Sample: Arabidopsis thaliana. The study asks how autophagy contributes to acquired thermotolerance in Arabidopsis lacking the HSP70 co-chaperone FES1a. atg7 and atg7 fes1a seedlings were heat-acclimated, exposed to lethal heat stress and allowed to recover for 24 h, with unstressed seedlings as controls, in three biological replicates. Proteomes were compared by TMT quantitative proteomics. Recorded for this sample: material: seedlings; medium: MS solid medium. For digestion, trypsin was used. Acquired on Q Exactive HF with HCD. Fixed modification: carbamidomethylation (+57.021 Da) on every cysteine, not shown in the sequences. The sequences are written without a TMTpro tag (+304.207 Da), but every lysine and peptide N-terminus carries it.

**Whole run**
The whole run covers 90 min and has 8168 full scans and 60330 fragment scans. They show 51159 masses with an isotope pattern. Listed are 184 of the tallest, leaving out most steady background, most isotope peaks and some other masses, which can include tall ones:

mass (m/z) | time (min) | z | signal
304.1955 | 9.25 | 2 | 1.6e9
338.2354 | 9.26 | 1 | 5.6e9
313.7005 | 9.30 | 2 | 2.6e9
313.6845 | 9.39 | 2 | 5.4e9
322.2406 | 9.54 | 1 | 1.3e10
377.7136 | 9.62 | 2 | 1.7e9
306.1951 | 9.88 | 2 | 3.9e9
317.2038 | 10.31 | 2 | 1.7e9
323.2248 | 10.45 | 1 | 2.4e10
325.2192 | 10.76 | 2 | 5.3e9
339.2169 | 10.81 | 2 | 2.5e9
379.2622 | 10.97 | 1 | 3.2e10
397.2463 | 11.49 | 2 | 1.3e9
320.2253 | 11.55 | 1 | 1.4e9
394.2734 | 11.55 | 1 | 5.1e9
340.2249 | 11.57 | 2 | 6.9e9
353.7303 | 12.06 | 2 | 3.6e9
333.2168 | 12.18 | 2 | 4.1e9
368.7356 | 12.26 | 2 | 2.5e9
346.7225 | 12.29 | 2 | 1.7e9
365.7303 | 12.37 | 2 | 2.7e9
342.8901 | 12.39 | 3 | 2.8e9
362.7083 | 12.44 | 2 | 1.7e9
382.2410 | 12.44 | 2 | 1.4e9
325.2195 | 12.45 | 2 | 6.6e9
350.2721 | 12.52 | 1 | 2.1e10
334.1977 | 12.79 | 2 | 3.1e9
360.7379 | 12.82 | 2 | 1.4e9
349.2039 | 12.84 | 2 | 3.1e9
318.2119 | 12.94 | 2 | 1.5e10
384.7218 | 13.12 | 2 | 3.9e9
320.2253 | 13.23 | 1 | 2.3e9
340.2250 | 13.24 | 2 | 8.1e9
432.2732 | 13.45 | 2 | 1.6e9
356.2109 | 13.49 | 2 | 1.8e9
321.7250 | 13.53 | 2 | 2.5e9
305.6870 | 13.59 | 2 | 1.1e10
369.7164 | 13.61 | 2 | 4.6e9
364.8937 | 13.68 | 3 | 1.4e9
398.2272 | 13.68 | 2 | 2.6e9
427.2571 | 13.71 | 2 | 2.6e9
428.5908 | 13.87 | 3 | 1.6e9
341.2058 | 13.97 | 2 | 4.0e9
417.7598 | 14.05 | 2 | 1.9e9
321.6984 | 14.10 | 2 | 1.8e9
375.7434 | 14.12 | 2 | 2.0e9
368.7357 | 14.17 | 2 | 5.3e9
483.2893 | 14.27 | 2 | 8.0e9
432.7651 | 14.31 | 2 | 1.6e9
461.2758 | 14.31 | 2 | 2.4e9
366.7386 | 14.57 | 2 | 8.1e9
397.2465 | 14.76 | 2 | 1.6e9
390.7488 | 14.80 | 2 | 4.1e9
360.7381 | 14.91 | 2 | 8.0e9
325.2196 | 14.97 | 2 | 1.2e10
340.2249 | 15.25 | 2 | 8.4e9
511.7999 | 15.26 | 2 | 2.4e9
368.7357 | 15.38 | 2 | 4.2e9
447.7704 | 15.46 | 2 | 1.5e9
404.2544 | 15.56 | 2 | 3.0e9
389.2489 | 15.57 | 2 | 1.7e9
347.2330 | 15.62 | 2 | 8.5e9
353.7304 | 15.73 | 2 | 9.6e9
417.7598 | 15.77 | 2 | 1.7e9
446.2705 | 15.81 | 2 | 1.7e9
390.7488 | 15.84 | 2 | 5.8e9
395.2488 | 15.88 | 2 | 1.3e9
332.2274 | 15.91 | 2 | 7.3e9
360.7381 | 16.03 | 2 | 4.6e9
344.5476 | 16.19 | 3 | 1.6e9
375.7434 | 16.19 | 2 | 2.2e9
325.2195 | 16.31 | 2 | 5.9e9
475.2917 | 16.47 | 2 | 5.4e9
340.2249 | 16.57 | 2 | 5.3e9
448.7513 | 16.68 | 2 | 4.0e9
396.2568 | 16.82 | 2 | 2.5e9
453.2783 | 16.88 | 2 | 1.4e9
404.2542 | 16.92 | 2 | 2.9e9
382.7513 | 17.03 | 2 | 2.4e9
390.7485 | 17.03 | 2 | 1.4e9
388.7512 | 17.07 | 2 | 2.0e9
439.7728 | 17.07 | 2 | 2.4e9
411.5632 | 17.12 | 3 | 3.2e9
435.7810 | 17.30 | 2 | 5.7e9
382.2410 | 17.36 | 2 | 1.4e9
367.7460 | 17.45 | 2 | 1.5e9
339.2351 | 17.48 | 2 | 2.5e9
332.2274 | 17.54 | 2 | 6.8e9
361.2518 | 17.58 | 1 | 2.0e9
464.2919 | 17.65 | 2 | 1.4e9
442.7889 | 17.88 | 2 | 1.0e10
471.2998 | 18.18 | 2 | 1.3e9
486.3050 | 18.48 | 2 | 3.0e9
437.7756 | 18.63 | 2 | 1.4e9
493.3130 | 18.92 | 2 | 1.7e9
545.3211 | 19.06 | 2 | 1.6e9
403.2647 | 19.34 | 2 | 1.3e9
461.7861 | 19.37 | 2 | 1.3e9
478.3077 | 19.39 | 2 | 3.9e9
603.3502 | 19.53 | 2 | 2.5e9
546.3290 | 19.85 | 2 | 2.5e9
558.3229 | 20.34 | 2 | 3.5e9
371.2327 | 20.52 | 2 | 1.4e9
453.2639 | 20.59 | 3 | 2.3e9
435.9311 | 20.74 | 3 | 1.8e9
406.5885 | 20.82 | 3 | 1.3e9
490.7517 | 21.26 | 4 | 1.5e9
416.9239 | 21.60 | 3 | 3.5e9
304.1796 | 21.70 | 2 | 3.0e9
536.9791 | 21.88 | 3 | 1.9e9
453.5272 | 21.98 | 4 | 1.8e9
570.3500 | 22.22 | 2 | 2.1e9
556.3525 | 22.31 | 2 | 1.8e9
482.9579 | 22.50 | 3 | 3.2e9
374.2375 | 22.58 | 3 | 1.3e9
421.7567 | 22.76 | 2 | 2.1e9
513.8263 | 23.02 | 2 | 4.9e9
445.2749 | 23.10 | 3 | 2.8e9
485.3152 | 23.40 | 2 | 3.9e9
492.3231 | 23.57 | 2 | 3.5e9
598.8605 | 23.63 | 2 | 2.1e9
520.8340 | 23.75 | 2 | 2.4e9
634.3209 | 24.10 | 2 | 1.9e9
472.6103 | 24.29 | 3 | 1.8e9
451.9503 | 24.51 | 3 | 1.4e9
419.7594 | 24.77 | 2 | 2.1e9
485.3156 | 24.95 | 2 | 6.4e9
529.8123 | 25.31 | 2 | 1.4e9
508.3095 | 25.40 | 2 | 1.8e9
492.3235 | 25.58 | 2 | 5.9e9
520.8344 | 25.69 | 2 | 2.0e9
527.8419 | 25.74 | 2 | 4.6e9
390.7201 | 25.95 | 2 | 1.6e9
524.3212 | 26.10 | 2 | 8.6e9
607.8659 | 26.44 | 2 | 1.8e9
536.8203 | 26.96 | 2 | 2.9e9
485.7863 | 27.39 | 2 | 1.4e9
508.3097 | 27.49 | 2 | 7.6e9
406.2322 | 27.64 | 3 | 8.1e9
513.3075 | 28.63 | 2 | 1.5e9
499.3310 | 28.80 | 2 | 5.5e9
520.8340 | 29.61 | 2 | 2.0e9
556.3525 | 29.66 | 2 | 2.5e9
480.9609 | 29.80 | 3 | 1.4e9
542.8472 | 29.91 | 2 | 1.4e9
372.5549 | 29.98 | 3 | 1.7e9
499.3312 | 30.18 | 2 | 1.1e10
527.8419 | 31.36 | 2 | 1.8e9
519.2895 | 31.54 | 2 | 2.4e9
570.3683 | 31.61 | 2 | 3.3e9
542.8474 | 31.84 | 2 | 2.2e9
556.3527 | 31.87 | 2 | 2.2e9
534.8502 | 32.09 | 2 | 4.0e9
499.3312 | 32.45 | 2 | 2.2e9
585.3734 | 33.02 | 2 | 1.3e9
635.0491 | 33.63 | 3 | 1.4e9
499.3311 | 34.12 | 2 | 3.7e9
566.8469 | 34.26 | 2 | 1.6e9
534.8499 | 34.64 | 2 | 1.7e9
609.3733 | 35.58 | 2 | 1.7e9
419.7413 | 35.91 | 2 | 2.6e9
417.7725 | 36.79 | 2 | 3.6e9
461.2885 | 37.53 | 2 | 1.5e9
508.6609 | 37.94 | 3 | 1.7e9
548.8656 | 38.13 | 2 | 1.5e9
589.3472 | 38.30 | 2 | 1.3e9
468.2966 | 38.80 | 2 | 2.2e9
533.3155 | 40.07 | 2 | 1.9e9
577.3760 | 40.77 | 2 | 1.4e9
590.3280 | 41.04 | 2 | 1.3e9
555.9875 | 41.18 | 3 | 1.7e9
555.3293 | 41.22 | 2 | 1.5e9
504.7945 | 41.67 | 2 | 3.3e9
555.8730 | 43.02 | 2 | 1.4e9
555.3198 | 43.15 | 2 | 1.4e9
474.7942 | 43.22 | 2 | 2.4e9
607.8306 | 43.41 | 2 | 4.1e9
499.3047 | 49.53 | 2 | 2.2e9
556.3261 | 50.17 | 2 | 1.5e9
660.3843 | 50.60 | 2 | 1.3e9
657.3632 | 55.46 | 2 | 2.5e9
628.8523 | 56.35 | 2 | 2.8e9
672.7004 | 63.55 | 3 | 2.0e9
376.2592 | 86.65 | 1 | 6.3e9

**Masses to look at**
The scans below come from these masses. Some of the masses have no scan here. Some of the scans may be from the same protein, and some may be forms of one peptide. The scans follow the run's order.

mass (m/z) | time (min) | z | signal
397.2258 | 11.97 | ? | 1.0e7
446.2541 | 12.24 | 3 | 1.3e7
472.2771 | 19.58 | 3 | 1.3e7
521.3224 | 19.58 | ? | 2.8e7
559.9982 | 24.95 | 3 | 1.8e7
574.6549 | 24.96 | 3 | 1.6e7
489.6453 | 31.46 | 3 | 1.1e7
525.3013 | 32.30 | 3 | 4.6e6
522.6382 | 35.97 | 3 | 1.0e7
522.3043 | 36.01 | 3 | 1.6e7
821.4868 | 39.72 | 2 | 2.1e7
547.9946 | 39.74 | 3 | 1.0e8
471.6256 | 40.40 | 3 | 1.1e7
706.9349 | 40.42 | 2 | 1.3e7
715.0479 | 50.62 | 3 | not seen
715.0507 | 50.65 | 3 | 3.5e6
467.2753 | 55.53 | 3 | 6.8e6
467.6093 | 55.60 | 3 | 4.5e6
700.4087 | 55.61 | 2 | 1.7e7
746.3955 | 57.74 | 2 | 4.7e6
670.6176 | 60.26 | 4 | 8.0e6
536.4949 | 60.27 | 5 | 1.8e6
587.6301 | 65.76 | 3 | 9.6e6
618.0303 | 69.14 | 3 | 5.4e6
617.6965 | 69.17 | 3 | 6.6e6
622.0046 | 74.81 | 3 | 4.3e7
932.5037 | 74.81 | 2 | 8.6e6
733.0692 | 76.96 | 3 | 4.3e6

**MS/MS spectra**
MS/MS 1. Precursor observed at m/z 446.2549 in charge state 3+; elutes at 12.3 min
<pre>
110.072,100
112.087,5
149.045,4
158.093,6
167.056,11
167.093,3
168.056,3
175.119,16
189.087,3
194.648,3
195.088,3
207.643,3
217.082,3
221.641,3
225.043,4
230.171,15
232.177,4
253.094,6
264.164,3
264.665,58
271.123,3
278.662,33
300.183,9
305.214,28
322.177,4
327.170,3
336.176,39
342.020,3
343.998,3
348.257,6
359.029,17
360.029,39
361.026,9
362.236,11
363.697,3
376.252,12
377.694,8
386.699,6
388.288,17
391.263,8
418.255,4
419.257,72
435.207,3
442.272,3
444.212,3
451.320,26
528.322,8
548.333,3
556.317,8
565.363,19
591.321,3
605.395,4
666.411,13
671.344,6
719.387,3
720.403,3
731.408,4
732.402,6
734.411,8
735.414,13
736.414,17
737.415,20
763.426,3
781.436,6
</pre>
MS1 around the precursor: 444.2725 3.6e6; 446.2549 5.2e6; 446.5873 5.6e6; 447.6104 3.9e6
Peak identities: 451.320: y1, 565.363: y2, 666.411: y3, 781.436: y4, 362.236: b1, 419.257: b2, 556.317: b3, 278.662: b3^2, 671.344: b4, 336.176: b4^2, 386.699: b5^2, 548.333: y2-NH3, 763.426: y4-H2O, 327.170: b4-H2O^2, 377.694: b5-H2O^2, 435.207: b6-NH3^2, 391.263: a2, 528.322: a3, 167.093: int. GH-CO, 189.087: int. DT-CO, 195.088: int. GH, 217.082: int. DT, 253.094: int. HD, 110.072: imm H, 305.214: intact tag
ID: GGHDTNK (confidence 99%)

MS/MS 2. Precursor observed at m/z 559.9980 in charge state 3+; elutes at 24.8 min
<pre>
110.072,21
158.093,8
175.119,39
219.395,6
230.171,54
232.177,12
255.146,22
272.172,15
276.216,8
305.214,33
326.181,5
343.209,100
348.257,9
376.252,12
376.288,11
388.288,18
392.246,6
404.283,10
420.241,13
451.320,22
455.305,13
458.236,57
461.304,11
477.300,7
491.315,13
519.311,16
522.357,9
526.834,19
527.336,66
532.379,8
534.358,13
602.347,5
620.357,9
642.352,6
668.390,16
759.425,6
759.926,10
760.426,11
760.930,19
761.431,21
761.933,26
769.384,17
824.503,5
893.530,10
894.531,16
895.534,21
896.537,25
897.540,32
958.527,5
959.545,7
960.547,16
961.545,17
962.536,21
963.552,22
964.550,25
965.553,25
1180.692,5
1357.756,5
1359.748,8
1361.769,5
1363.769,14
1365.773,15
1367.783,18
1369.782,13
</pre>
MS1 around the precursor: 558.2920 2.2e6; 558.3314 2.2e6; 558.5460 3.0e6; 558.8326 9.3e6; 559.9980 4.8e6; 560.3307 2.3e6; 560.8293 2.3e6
Peak identities: 175.119: y1, 272.172: y2, 343.209: y3, 458.236: y4, 769.384: y7, 376.252: b1, 477.300: b2, 455.305: b3^2, 668.390: b7^2, 158.093: y1-NH3, 255.146: y2-NH3, 326.181: y3-NH3, 348.257: a1, 305.214: intact tag
ID: ATKPVDDAPR (confidence 99%)

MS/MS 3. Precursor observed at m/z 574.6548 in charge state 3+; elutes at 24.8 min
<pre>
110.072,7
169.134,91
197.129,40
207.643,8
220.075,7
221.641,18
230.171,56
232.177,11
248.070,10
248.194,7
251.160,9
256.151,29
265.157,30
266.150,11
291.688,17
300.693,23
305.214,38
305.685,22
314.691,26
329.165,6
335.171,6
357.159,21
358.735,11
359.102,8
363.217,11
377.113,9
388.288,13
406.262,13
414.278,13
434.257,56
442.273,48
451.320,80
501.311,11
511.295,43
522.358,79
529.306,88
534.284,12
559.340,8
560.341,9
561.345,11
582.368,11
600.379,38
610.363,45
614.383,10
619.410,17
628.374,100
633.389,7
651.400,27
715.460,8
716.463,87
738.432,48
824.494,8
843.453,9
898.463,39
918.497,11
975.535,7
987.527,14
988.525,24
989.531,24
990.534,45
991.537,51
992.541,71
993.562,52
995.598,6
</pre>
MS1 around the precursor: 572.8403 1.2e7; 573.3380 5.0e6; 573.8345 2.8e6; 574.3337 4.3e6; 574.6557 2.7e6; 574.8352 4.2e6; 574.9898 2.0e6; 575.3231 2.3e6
Peak identities: 451.320: y1, 522.358: y2, 651.400: y3, 738.432: y4, 898.463: y5, 442.273: b1, 221.641: b1^2, 529.306: b2, 265.157: b2^2, 628.374: b3, 314.691: b3^2, 363.217: b4^2, 824.494: b5, 633.389: y3-H2O, 511.295: b2-H2O, 256.151: b2-H2O^2, 610.363: b3-H2O, 305.685: b3-H2O^2, 414.278: a1, 501.311: a2, 600.379: a3, 169.134: int. VP-CO, 197.129: int. VP, 220.075: int. CS-CO, 248.070: int. CS, 357.159: int. PVC, 359.102: int. CSE-H2O, 377.113: int. CSE, 110.072: imm H, 305.214: intact tag
ID: HSVPVCSEAK (confidence 99%)

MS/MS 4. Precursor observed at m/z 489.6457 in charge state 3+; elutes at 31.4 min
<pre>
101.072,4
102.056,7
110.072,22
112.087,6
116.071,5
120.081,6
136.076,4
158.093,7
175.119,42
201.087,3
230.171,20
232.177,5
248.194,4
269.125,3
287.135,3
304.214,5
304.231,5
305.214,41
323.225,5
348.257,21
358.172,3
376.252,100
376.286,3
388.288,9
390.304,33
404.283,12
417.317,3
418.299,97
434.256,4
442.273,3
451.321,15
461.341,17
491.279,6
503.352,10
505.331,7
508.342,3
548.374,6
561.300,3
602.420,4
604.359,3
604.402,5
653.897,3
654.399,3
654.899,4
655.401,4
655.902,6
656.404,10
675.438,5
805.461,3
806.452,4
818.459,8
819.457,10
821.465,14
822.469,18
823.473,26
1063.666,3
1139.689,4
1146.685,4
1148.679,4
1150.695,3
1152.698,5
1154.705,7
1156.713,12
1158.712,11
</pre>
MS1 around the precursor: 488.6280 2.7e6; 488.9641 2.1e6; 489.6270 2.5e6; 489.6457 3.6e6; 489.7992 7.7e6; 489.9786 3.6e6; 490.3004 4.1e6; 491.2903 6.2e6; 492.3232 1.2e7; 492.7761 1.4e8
Peak identities: 175.119: y1, 304.214: y2^2, 404.283: b1, 503.352: b2, 602.420: b3, 158.093: y1-NH3, 376.286: a1, 102.056: imm E, 112.087: imm R-NH3, 305.214: intact tag
ID: VVVEEKR (confidence 55%); else other (confidence 45%)

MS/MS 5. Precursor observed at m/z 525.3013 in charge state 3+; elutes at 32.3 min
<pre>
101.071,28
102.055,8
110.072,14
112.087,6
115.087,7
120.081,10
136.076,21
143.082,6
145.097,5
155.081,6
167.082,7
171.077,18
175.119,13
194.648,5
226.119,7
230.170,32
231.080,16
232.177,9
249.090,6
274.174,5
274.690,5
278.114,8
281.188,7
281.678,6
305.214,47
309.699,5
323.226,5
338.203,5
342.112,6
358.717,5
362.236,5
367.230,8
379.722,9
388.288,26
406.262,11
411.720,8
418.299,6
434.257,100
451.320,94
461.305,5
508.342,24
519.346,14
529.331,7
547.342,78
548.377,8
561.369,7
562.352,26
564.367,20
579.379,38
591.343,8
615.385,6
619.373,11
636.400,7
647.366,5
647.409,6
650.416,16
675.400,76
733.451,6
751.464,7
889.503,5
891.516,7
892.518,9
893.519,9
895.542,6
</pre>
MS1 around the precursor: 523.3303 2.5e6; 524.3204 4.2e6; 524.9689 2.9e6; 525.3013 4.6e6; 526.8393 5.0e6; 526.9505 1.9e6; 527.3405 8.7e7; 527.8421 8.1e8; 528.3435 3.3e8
Peak identities: 451.320: y1, 579.379: y2, 650.416: y3, 751.464: y4, 434.257: b1, 547.342: b2, 675.400: b3, 561.369: y2-H2O, 562.352: y2-NH3, 281.678: y2-NH3^2, 733.451: y4-H2O, 367.230: y4-H2O^2, 529.331: b2-H2O, 406.262: a1, 519.346: a2, 647.409: a3, 231.080: int. M(ox)T-H2O, 249.090: int. M(ox)T, 101.071: imm Q, 102.055: imm E, 305.214: intact tag
ID: ELQM(ox)TAQK via the M+1 peak (confidence 99%)

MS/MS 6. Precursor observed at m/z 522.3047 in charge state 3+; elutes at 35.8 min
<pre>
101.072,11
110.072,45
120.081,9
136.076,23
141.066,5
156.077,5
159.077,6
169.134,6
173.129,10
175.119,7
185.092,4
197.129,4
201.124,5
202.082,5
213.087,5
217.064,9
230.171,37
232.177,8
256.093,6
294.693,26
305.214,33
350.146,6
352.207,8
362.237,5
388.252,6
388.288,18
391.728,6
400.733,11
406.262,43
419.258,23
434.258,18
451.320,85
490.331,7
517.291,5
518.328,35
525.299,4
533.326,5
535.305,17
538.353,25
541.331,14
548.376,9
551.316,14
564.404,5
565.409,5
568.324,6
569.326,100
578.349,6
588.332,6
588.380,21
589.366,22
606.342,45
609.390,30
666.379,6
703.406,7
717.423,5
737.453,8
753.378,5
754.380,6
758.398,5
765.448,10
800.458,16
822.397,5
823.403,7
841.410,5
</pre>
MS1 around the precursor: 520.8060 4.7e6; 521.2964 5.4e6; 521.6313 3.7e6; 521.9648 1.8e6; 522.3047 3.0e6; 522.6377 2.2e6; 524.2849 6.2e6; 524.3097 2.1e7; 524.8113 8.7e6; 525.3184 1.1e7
Peak identities: 451.320: y1, 588.380: y2, 294.693: y2^2, 703.406: y3, 352.207: y3^2, 800.458: y4, 400.733: y4^2, 406.262: b1, 569.326: b2, 666.379: b3, 765.448: b4, 391.728: y4-H2O^2, 551.316: b2-H2O, 541.331: a2, 737.453: a4, 169.134: int. PV-CO, 185.092: int. PD-CO, 197.129: int. PV, 213.087: int. PD, 350.146: int. PDH, 110.072: imm H, 136.076: imm Y, 305.214: intact tag
ID: TYPVPDHK (confidence 99%)

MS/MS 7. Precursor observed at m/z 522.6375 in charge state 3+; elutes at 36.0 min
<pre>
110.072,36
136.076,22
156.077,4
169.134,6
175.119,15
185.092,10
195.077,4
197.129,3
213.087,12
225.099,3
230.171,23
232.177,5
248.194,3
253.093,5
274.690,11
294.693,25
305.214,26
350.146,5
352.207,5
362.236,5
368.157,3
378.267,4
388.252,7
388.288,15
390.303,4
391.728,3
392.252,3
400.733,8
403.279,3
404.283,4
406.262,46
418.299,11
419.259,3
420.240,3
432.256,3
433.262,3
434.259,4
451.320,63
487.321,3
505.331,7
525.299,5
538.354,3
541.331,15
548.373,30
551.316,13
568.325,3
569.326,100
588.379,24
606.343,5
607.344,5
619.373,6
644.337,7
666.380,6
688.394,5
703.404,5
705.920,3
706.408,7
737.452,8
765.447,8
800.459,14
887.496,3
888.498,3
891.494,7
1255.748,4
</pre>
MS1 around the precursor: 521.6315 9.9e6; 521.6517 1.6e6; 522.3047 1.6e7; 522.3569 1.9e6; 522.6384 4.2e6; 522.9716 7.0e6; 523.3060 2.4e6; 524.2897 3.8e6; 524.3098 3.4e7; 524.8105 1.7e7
Peak identities: 451.320: y1, 588.379: y2, 294.693: y2^2, 703.404: y3, 352.207: y3^2, 800.459: y4, 400.733: y4^2, 406.262: b1, 569.326: b2, 666.380: b3, 765.447: b4, 391.728: y4-H2O^2, 551.316: b2-H2O, 378.267: a1, 541.331: a2, 737.452: a4, 169.134: int. PV-CO, 185.092: int. PD-CO, 197.129: int. PV, 213.087: int. PD, 225.099: int. DH-CO, 253.093: int. DH, 350.146: int. PDH, 110.072: imm H, 136.076: imm Y, 305.214: intact tag
ID: TYPVPDHK via the M+1 peak (confidence 99%)

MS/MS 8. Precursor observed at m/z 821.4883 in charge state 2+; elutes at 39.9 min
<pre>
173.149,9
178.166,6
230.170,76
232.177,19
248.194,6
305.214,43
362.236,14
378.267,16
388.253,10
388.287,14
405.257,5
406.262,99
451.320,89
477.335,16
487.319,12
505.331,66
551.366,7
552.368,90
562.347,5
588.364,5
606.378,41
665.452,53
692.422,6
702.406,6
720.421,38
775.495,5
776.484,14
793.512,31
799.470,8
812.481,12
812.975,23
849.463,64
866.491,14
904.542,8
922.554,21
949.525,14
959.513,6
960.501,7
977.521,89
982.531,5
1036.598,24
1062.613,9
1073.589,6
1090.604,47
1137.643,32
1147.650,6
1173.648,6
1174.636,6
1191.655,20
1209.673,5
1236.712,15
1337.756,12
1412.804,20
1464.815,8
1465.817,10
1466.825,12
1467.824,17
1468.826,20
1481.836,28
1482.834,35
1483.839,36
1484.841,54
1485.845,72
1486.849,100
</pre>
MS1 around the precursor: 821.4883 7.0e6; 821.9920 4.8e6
Peak identities: 451.320: y1, 552.368: y2, 665.452: y3, 793.512: y4, 922.554: y5, 1036.598: y6, 1137.643: y7, 1236.712: y8, 406.262: b1, 505.331: b2, 606.378: b3, 720.421: b4, 849.463: b5, 977.521: b6, 1090.604: b7, 1191.655: b8, 775.495: y4-H2O, 776.484: y4-NH3, 388.253: y4-H2O^2, 904.542: y5-H2O, 487.319: b2-H2O, 588.364: b3-H2O, 702.406: b4-H2O, 959.513: b6-H2O, 960.501: b6-NH3, 1073.589: b7-NH3, 1173.648: b8-H2O, 1174.636: b8-NH3, 378.267: a1, 477.335: a2, 692.422: a4, 949.525: a6, 1062.613: a7, 812.481: prec-H2O^2, 812.975: prec-NH3^2, 305.214: intact tag
ID: TVTNEQLTK (confidence 99%)

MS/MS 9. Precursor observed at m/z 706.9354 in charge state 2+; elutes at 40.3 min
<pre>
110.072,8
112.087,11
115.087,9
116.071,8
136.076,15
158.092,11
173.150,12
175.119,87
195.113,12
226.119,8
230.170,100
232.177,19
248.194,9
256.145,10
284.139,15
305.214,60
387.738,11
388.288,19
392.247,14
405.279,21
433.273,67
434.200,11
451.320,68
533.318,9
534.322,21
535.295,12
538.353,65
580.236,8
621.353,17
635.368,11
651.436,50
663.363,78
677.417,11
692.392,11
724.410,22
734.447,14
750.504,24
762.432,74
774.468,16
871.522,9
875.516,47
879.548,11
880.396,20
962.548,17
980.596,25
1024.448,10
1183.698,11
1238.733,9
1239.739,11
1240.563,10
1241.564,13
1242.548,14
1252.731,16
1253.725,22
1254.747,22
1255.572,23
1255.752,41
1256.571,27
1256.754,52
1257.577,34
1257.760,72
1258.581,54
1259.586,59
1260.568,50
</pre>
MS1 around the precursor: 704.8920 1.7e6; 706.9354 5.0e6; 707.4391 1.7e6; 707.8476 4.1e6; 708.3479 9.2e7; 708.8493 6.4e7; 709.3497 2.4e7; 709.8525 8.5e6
Peak identities: 451.320: y1, 538.353: y2, 651.436: y3, 750.504: y4, 879.548: y5, 980.596: y6, 433.273: b1, 534.322: b2, 663.363: b3, 762.432: b4, 875.516: b5, 962.548: b6, 405.279: a1, 635.368: a3, 305.214: intact tag
ID: QTEVLSK (confidence 99%)

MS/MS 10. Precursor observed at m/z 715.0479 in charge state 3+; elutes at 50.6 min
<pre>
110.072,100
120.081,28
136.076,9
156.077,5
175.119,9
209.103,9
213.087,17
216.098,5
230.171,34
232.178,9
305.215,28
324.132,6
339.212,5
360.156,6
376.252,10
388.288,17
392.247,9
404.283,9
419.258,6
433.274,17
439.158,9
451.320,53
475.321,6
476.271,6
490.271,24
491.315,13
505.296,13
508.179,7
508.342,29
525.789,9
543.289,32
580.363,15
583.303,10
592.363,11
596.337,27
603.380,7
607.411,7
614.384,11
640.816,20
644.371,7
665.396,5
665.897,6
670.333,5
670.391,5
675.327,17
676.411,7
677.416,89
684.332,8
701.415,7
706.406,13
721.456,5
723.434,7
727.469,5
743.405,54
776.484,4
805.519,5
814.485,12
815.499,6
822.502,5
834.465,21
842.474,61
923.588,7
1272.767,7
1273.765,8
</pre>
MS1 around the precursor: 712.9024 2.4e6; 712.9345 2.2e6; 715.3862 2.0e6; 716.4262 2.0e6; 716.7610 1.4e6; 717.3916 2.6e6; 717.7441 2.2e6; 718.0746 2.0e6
Peak identities: 451.320: y1, 580.363: y2, 677.416: y3, 339.212: y3^2, 776.484: y4, 433.274: b1, 596.337: b2, 743.405: b3, 842.474: b4, 490.271: b5^2, 525.789: b6^2, 583.303: b7^2, 640.816: b8^2, 684.332: b9^2, 675.327: b9-H2O^2, 209.103: int. HA, 324.132: int. HAD, 439.158: int. HADD, 110.072: imm H, 120.081: imm F, 136.076: imm Y, 305.215: intact tag
ID: QYFVHADDSVPEK (confidence 99%)

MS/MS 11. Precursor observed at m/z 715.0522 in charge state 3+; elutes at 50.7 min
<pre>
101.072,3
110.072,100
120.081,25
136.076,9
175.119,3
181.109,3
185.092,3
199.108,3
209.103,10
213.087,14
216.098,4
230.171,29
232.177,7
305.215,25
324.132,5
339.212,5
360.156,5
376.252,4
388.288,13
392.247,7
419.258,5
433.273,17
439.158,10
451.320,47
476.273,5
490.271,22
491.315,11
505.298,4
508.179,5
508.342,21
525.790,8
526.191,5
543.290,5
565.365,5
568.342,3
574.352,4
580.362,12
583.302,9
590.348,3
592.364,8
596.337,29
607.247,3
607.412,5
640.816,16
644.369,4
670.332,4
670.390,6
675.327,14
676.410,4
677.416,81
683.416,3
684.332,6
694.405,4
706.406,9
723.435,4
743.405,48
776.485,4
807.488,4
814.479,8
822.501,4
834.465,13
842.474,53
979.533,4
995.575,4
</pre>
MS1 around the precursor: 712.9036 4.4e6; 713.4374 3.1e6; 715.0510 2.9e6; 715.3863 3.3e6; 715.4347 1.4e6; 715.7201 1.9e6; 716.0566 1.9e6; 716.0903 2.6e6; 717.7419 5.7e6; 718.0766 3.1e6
Same precursor as scan 10 and at about the same time. Recurring here: scan 10's b7^2, b8^2, b9^2, y1, y2, y3, y3^2 and y4.
Peak identities: 451.320: y1, 580.362: y2, 677.416: y3, 339.212: y3^2, 776.485: y4, 433.273: b1, 596.337: b2, 743.405: b3, 842.474: b4, 979.533: b5, 490.271: b5^2, 525.790: b6^2, 583.302: b7^2, 640.816: b8^2, 684.332: b9^2, 675.327: b9-H2O^2, 568.342: a2, 814.479: a4, 181.109: int. HA-CO, 209.103: int. HA, 324.132: int. HAD, 439.158: int. HADD, 101.072: imm Q, 110.072: imm H, 120.081: imm F, 136.076: imm Y, 305.215: intact tag
ID: QYFVHADDSVPEK (confidence 99%)

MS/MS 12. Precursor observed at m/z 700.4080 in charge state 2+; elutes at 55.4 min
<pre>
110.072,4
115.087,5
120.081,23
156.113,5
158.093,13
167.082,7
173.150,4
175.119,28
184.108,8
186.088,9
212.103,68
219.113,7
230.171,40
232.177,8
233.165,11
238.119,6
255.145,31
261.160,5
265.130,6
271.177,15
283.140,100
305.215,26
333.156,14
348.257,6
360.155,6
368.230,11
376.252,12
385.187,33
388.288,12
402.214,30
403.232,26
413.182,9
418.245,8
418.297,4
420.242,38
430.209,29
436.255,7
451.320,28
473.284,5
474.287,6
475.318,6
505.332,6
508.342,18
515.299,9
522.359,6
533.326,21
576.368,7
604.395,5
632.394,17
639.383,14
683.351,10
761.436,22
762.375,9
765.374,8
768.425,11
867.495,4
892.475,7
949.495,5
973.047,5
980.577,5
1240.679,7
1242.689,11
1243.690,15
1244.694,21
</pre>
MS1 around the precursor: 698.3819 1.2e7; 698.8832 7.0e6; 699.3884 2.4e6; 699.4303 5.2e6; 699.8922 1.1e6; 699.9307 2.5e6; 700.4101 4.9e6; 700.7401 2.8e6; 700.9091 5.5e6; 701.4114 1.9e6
Peak identities: 451.320: y1, 508.342: y2, 639.383: y3, 768.425: y4, 867.495: y5, 980.577: y6, 420.242: b1, 533.326: b2, 632.394: b3, 761.436: b4, 892.475: b5, 949.495: b6, 505.332: a2, 604.395: a3, 305.215: intact tag
ID: DLVEMGK (confidence 99%)

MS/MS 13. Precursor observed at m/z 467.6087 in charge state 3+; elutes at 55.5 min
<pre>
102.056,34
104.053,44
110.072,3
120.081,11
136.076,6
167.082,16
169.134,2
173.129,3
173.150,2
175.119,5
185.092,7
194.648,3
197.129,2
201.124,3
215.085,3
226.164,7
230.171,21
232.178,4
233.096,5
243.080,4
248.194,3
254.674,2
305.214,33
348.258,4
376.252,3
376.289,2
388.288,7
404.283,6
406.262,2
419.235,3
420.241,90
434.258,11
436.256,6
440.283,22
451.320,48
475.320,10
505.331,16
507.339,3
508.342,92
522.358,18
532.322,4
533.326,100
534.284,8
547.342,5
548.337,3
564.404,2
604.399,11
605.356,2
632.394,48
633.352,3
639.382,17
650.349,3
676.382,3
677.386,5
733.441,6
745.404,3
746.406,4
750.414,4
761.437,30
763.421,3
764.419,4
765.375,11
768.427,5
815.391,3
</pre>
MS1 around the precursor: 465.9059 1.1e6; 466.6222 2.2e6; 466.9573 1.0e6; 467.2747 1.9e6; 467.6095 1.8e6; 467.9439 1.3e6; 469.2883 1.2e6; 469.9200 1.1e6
Peak identities: 451.320: y1, 226.164: y1^2, 508.342: y2, 254.674: y2^2, 639.382: y3, 768.427: y4, 420.241: b1, 533.326: b2, 632.394: b3, 761.437: b4, 750.414: y4-H2O, 505.331: a2, 604.399: a3, 733.441: a4, 102.056: imm E, 104.053: imm M, 305.214: intact tag
ID: DLVEMGK via the M+1 peak (confidence 99%)

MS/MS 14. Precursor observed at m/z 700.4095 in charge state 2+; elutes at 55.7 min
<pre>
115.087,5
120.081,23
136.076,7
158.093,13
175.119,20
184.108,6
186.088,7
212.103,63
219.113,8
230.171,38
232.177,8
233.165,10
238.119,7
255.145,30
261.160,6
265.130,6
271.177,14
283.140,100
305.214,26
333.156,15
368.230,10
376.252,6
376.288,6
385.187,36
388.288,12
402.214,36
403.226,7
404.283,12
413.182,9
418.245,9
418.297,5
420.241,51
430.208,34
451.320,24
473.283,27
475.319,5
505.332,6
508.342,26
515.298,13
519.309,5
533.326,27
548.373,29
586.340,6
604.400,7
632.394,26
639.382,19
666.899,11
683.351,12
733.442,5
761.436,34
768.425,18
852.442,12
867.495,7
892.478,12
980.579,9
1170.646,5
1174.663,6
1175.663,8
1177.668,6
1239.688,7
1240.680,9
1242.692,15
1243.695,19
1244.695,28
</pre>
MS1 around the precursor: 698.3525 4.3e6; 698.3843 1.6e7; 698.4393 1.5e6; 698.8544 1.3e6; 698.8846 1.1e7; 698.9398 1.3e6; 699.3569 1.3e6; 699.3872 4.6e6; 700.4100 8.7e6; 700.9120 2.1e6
Same precursor as scan 12 and at about the same time. The peaks in common include that scan's b4, b5, y1, y2, y3, y4, y5 and y6.
Peak identities: 451.320: y1, 508.342: y2, 639.382: y3, 768.425: y4, 867.495: y5, 980.579: y6, 420.241: b1, 533.326: b2, 632.394: b3, 761.436: b4, 892.478: b5, 505.332: a2, 604.400: a3, 733.442: a4, 305.214: intact tag
ID: DLVEMGK (confidence 99%)

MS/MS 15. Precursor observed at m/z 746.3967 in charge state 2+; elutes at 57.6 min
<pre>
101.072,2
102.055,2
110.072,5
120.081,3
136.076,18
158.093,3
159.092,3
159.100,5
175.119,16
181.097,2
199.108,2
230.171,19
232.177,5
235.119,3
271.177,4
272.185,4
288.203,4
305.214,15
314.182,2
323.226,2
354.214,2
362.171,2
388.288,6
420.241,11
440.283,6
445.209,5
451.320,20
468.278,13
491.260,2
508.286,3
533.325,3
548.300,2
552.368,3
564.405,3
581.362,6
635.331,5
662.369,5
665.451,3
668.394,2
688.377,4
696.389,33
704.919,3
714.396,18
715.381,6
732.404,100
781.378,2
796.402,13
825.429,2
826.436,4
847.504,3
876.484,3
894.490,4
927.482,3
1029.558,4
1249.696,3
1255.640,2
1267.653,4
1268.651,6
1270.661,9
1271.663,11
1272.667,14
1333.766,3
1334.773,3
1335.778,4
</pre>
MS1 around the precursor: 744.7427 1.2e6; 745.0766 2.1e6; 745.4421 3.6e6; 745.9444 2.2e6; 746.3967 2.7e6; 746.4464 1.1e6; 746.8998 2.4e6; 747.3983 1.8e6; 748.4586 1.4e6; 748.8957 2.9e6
Peak identities: 175.119: y1, 288.203: y2, 796.402: y6, 468.278: b1, 581.362: b2, 696.389: b3, 894.490: b5, 158.093: y1-NH3, 271.177: y2-NH3, 732.404: y6-CH4SO, 876.484: b5-H2O, 440.283: a1, 668.394: a3, 714.396: prec-CH4SO^2, 362.171: int. PTY, 136.076: imm Y, 305.214: intact tag
ID: YIDPTYM(ox)IR (confidence 99%)

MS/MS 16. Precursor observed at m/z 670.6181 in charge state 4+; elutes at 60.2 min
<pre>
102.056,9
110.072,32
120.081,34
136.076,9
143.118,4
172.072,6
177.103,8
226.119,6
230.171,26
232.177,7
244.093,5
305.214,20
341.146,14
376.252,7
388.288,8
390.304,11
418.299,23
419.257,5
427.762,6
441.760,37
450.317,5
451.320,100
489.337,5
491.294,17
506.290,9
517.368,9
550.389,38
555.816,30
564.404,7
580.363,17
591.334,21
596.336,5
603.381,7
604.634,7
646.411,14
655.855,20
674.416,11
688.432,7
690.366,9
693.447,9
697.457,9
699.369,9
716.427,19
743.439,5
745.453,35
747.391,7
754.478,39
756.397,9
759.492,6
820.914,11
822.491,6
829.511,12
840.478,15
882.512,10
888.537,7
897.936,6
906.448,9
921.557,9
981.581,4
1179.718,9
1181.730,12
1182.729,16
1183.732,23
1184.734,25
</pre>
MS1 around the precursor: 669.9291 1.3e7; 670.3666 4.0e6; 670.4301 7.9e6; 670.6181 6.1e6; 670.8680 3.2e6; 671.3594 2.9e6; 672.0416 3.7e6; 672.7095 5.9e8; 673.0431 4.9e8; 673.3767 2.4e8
Peak identities: 451.320: y1, 550.389: y2, 697.457: y3, 754.478: y4, 376.252: b1, 489.337: b2, 603.381: b3, 674.416: b4, 745.453: b5, 882.512: b6, 441.760: b6^2, 981.581: b7, 491.294: b7^2, 555.816: b8^2, 591.334: b9^2, 655.855: b10^2, 699.369: b11^2, 756.397: b12^2, 820.914: b13^2, 906.448: b15^2, 690.366: b11-H2O^2, 747.391: b12-H2O^2, 897.936: b15-NH3^2, 172.072: int. NG, 244.093: int. NE, 102.056: imm E, 110.072: imm H, 120.081: imm F, 305.214: intact tag
ID: AINAAHVEAESNENGIGFVK via the M+1 peak (confidence 98%)

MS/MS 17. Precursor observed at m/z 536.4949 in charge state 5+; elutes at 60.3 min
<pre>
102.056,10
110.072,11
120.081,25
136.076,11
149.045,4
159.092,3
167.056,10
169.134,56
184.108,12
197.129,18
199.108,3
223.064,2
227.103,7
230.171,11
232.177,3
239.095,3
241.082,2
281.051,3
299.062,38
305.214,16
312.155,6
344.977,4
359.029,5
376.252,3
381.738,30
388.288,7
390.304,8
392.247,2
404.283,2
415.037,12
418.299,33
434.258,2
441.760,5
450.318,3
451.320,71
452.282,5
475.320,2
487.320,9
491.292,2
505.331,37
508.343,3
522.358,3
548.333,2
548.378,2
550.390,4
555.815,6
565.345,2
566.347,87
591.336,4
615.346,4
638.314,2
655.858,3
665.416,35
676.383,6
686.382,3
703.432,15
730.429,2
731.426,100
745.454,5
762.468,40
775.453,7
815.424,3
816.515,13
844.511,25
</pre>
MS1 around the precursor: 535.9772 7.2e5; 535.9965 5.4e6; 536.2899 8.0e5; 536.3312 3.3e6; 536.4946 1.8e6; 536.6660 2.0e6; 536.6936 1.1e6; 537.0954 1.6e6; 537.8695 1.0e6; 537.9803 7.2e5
Peak identities: 451.320: y1, 550.390: y2, 376.252: b1, 745.454: b5, 441.760: b6^2, 491.292: b7^2, 555.815: b8^2, 591.336: b9^2, 655.858: b10^2, 102.056: imm E, 110.072: imm H, 120.081: imm F, 305.214: intact tag
ID: AINAAHVEAESNENGIGFVK (confidence 90%)

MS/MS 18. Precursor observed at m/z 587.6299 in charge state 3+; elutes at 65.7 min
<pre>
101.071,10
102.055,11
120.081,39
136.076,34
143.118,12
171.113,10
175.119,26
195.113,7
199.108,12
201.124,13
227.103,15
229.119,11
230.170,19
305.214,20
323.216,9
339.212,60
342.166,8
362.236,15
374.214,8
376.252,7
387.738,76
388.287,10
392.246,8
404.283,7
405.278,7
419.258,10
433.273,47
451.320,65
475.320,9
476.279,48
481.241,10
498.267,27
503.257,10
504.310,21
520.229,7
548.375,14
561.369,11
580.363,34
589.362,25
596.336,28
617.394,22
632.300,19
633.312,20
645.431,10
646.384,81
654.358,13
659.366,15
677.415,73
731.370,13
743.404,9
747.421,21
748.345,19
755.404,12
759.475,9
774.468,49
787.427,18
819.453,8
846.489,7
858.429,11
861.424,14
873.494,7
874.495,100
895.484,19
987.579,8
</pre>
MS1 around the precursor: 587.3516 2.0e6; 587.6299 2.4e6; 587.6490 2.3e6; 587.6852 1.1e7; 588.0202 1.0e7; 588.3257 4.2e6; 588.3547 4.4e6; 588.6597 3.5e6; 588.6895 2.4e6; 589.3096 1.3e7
Peak identities: 175.119: y1, 374.214: y3, 503.257: y4, 632.300: y5, 731.370: y6, 392.246: b1, 596.336: b3, 743.404: b4, 858.429: b5, 101.071: imm Q, 102.055: imm E, 120.081: imm F, 305.214: intact tag
ID: SFGFDTAVEEAQR (confidence 90%)
Likely co-fragmented peptide: GNLGIDLPPEK (3+, m/z 587.69): 451.320: y1, 476.279: b2, 580.363: y2, 589.362: b3, 646.384: b4, 677.415: y3, 774.468: y4, 874.495: b6, 987.579: b7

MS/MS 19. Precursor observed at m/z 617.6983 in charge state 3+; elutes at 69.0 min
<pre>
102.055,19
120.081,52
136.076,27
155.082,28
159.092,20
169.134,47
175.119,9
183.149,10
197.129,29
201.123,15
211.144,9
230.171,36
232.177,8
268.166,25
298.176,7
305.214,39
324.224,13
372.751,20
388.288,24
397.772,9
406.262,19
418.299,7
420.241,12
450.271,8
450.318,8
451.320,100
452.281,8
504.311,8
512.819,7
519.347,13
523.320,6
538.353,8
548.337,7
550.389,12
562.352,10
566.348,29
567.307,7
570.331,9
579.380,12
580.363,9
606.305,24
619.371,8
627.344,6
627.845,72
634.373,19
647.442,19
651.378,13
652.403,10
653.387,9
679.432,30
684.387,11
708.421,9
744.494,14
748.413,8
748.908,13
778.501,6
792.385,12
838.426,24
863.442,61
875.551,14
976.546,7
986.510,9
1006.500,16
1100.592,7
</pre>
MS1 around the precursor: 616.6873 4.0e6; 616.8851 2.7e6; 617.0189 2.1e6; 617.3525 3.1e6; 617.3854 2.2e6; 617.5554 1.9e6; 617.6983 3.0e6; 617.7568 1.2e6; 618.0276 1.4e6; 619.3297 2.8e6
Peak identities: 451.320: y1, 566.348: y2, 679.432: y3, 778.501: y4, 875.551: y5, 406.262: b1, 519.347: b2, 634.373: b3, 748.413: b4, 863.442: b5, 548.337: y2-H2O, 305.214: intact tag
ID: TIDNDIPVIDK (confidence 99%)

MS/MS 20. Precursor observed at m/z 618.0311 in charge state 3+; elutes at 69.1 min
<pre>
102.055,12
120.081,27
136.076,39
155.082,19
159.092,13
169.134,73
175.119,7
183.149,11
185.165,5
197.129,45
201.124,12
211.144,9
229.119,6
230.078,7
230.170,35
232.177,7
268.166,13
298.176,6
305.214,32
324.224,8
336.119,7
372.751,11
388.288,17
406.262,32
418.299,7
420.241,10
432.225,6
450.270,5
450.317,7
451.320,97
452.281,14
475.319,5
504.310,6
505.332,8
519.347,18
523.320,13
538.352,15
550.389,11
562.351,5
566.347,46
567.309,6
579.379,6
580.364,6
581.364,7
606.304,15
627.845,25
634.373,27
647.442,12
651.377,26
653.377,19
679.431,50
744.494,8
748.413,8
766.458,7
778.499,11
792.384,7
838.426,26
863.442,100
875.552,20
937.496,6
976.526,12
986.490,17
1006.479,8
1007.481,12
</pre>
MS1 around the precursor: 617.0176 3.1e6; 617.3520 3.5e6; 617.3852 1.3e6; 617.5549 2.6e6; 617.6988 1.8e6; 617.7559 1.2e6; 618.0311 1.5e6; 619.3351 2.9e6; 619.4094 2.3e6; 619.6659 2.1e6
Peak identities: 451.320: y1, 566.347: y2, 679.431: y3, 778.499: y4, 875.552: y5, 406.262: b1, 519.347: b2, 634.373: b3, 748.413: b4, 863.442: b5, 976.526: b6, 305.214: intact tag
ID: TIDNDIPVIDK via the M+1 peak (confidence 99%)

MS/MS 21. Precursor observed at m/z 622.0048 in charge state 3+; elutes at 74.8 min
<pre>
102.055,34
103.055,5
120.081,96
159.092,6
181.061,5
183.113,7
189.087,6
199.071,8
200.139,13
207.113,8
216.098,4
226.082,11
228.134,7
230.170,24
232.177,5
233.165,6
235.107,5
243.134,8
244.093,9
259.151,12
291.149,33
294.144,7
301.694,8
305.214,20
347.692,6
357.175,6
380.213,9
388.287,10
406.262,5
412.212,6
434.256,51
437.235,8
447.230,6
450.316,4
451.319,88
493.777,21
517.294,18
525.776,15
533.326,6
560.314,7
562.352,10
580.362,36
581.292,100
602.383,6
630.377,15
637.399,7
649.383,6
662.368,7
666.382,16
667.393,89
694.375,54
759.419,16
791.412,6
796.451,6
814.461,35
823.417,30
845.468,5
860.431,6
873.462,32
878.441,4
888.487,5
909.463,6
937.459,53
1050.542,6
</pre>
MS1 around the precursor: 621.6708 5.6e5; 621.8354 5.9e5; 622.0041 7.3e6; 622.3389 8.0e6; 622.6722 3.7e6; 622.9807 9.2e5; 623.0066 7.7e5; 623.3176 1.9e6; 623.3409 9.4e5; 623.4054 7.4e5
Peak identities: 451.319: y1, 580.362: y2, 667.393: y3, 814.461: y4, 434.256: b1, 581.292: b2, 694.375: b3, 823.417: b4, 937.459: b5, 1050.542: b6, 562.352: y2-H2O, 649.383: y3-H2O, 796.451: y4-H2O, 517.294: b2-CH4SO, 630.377: b3-CH4SO, 759.419: b4-CH4SO, 873.462: b5-CH4SO, 406.262: a1, 666.382: a3, 909.463: a5, 200.139: int. NL-CO, 207.113: int. FS-CO, 216.098: int. EN-CO, 226.082: int. EN-H2O, 228.134: int. NL, 235.107: int. FS, 243.134: int. LE, 244.093: int. EN, 357.175: int. LEN, 102.055: imm E, 120.081: imm F, 305.214: intact tag
ID: EM(ox)LENLFSEK (confidence 99%)

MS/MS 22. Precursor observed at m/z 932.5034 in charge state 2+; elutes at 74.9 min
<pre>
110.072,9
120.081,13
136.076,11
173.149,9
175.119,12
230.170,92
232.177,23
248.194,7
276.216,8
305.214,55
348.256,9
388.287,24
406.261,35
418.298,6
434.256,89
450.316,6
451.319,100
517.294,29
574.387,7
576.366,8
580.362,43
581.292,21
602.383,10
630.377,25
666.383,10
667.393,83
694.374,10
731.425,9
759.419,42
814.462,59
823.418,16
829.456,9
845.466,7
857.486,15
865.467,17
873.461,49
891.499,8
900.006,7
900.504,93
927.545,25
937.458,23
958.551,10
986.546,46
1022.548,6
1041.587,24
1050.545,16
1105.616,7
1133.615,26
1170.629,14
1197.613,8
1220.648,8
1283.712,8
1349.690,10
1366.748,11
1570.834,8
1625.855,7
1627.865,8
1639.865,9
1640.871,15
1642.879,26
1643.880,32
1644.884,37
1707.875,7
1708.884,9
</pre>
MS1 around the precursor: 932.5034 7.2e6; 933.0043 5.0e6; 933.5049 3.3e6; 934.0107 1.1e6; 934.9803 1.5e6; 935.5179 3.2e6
The same neutral mass as scan 21, at another charge and at about the same time. The peaks in common include scan 21's b3, b4, b5, b6, y1, y2, y3 and y4.
Peak identities: 451.319: y1, 580.362: y2, 667.393: y3, 814.462: y4, 927.545: y5, 1041.587: y6, 1170.629: y7, 1283.712: y8, 434.256: b1, 581.292: b2, 694.374: b3, 823.418: b4, 937.458: b5, 1050.545: b6, 1197.613: b7, 1366.748: y9-CH4SO, 517.294: b2-CH4SO, 630.377: b3-CH4SO, 759.419: b4-CH4SO, 873.461: b5-CH4SO, 986.546: b6-CH4SO, 1133.615: b7-CH4SO, 1220.648: b8-CH4SO, 1349.690: b9-CH4SO, 406.261: a1, 666.383: a3, 1022.548: a6, 900.504: prec-CH4SO^2, 120.081: imm F, 305.214: intact tag
ID: EM(ox)LENLFSEK (confidence 99%)

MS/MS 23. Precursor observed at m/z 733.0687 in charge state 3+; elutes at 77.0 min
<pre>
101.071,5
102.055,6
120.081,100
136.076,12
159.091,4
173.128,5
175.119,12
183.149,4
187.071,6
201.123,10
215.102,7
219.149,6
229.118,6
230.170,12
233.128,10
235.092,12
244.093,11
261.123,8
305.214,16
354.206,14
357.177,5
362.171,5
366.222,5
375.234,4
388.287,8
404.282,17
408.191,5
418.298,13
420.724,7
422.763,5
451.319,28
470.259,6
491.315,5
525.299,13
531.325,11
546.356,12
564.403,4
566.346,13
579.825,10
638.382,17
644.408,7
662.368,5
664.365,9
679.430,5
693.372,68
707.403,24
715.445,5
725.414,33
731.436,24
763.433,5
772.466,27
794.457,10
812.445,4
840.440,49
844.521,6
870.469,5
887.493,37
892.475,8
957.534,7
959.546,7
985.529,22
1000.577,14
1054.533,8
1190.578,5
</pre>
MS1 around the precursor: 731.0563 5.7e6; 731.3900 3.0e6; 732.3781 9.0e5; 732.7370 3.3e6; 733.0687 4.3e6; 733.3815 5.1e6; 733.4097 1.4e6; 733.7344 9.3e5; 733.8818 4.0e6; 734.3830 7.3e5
Peak identities: 175.119: y1, 375.234: y3, 531.325: y5, 644.408: y6, 715.445: y7, 772.466: y8, 887.493: y9, 1000.577: y10, 404.282: b1, 491.315: b2, 693.372: b4, 840.440: b5, 1054.533: b7, 870.469: y9-NH3, 812.445: a5, 173.128: int. IS-CO, 187.071: int. DA, 201.123: int. IS, 215.102: int. VD, 229.118: int. LN(deam), 244.093: int. N(deam)GA, 357.177: int. VDAA, 362.171: int. DFV, 120.081: imm F, 305.214: intact tag
ID: VSSDFVDAALN(deam)GAIGVISR via the M+1 peak (confidence 90%)

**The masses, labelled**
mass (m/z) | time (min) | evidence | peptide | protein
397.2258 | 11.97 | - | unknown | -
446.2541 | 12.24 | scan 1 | GGHDTNK | PFK7
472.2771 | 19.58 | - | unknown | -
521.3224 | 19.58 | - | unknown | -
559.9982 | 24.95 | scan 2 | ATKPVDDAPR | Nuclear transport factor 2 (NTF2) family protein with RNA binding (RRM-RBD-RNP motifs) domain-containing protein (F4J8X6)
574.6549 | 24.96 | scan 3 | HSVPVCSEAK | Clustered mitochondria protein homolog (A0A7G2EQQ3)
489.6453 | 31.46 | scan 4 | VVVEEKR (uncertain) | Nuclear transport factor 2 (NTF2) family protein with RNA binding (RRM-RBD-RNP motifs) domain-containing protein (F4J8X6), if the peptide is right
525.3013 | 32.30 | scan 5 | ELQM(ox)TAQK via the M+1 peak | Clustered mitochondria protein homolog (A0A7G2EQQ3)
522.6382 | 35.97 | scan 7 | TYPVPDHK via the M+1 peak | Clustered mitochondria protein homolog (A0A7G2EQQ3)
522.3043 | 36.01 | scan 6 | TYPVPDHK | Clustered mitochondria protein homolog (A0A7G2EQQ3)
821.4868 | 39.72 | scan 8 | TVTNEQLTK | Clustered mitochondria protein homolog (A0A7G2EQQ3)
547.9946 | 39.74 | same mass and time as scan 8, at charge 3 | TVTNEQLTK | Clustered mitochondria protein homolog (A0A7G2EQQ3)
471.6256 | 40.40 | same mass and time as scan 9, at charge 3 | QTEVLSK | Nuclear transport factor 2 (NTF2) family protein with RNA binding (RRM-RBD-RNP motifs) domain-containing protein (F4J8X6)
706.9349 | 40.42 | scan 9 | QTEVLSK | Nuclear transport factor 2 (NTF2) family protein with RNA binding (RRM-RBD-RNP motifs) domain-containing protein (F4J8X6)
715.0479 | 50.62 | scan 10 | QYFVHADDSVPEK | PFK7
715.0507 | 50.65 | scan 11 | QYFVHADDSVPEK | PFK7
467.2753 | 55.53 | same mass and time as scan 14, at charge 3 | DLVEMGK | Clustered mitochondria protein homolog (A0A7G2EQQ3)
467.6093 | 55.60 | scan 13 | DLVEMGK via the M+1 peak | Clustered mitochondria protein homolog (A0A7G2EQQ3)
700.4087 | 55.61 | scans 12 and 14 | DLVEMGK | Clustered mitochondria protein homolog (A0A7G2EQQ3)
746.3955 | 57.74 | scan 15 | YIDPTYM(ox)IR | PFK7 (or a close relative)
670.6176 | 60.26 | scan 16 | AINAAHVEAESNENGIGFVK via the M+1 peak | PFK7
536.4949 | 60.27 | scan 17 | AINAAHVEAESNENGIGFVK | PFK7
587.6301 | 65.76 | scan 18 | SFGFDTAVEEAQR | PFK7 (or a close relative)
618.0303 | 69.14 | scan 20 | TIDNDIPVIDK via the M+1 peak | PFK7 (or a close relative)
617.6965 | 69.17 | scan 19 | TIDNDIPVIDK | PFK7 (or a close relative)
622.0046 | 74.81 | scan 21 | EM(ox)LENLFSEK | Clustered mitochondria protein homolog (A0A7G2EQQ3)
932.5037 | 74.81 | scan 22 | EM(ox)LENLFSEK | Clustered mitochondria protein homolog (A0A7G2EQQ3)
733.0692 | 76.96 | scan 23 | VSSDFVDAALN(deam)GAIGVISR via the M+1 peak | Clustered mitochondria protein homolog (A0A7G2EQQ3)

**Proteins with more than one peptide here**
- Scans 1, 10, 11, 15, 16, 17, 18, 19 and 20: 6 peptides of ATP-dependent 6-phosphofructokinase 7 (PFK7, Q9C5J7). These scans cover residues 51-63, 165-171, 218-261 and 369-377 of its 485 residues. 3 of the peptides could also come from a close relative.
- Scans 2 and 9: 2 peptides of Nuclear transport factor 2 (NTF2) family protein with RNA binding (RRM-RBD-RNP motifs) domain-containing protein (At3g25150, F4J8X6). These scans cover residues 285-291 and 573-582 of its 587 residues. Scan 4 may belong here too.
- Scans 3, 5, 6, 7, 8, 12, 13, 14, 21, 22 and 23: 7 peptides of Clustered mitochondria protein homolog (AT9943_LOCUS13402, A0A7G2EQQ3). These scans cover residues 406-413, 466-484, 1039-1055, 1242-1249, 1467-1475 and 1572-1581 of its 1634 residues.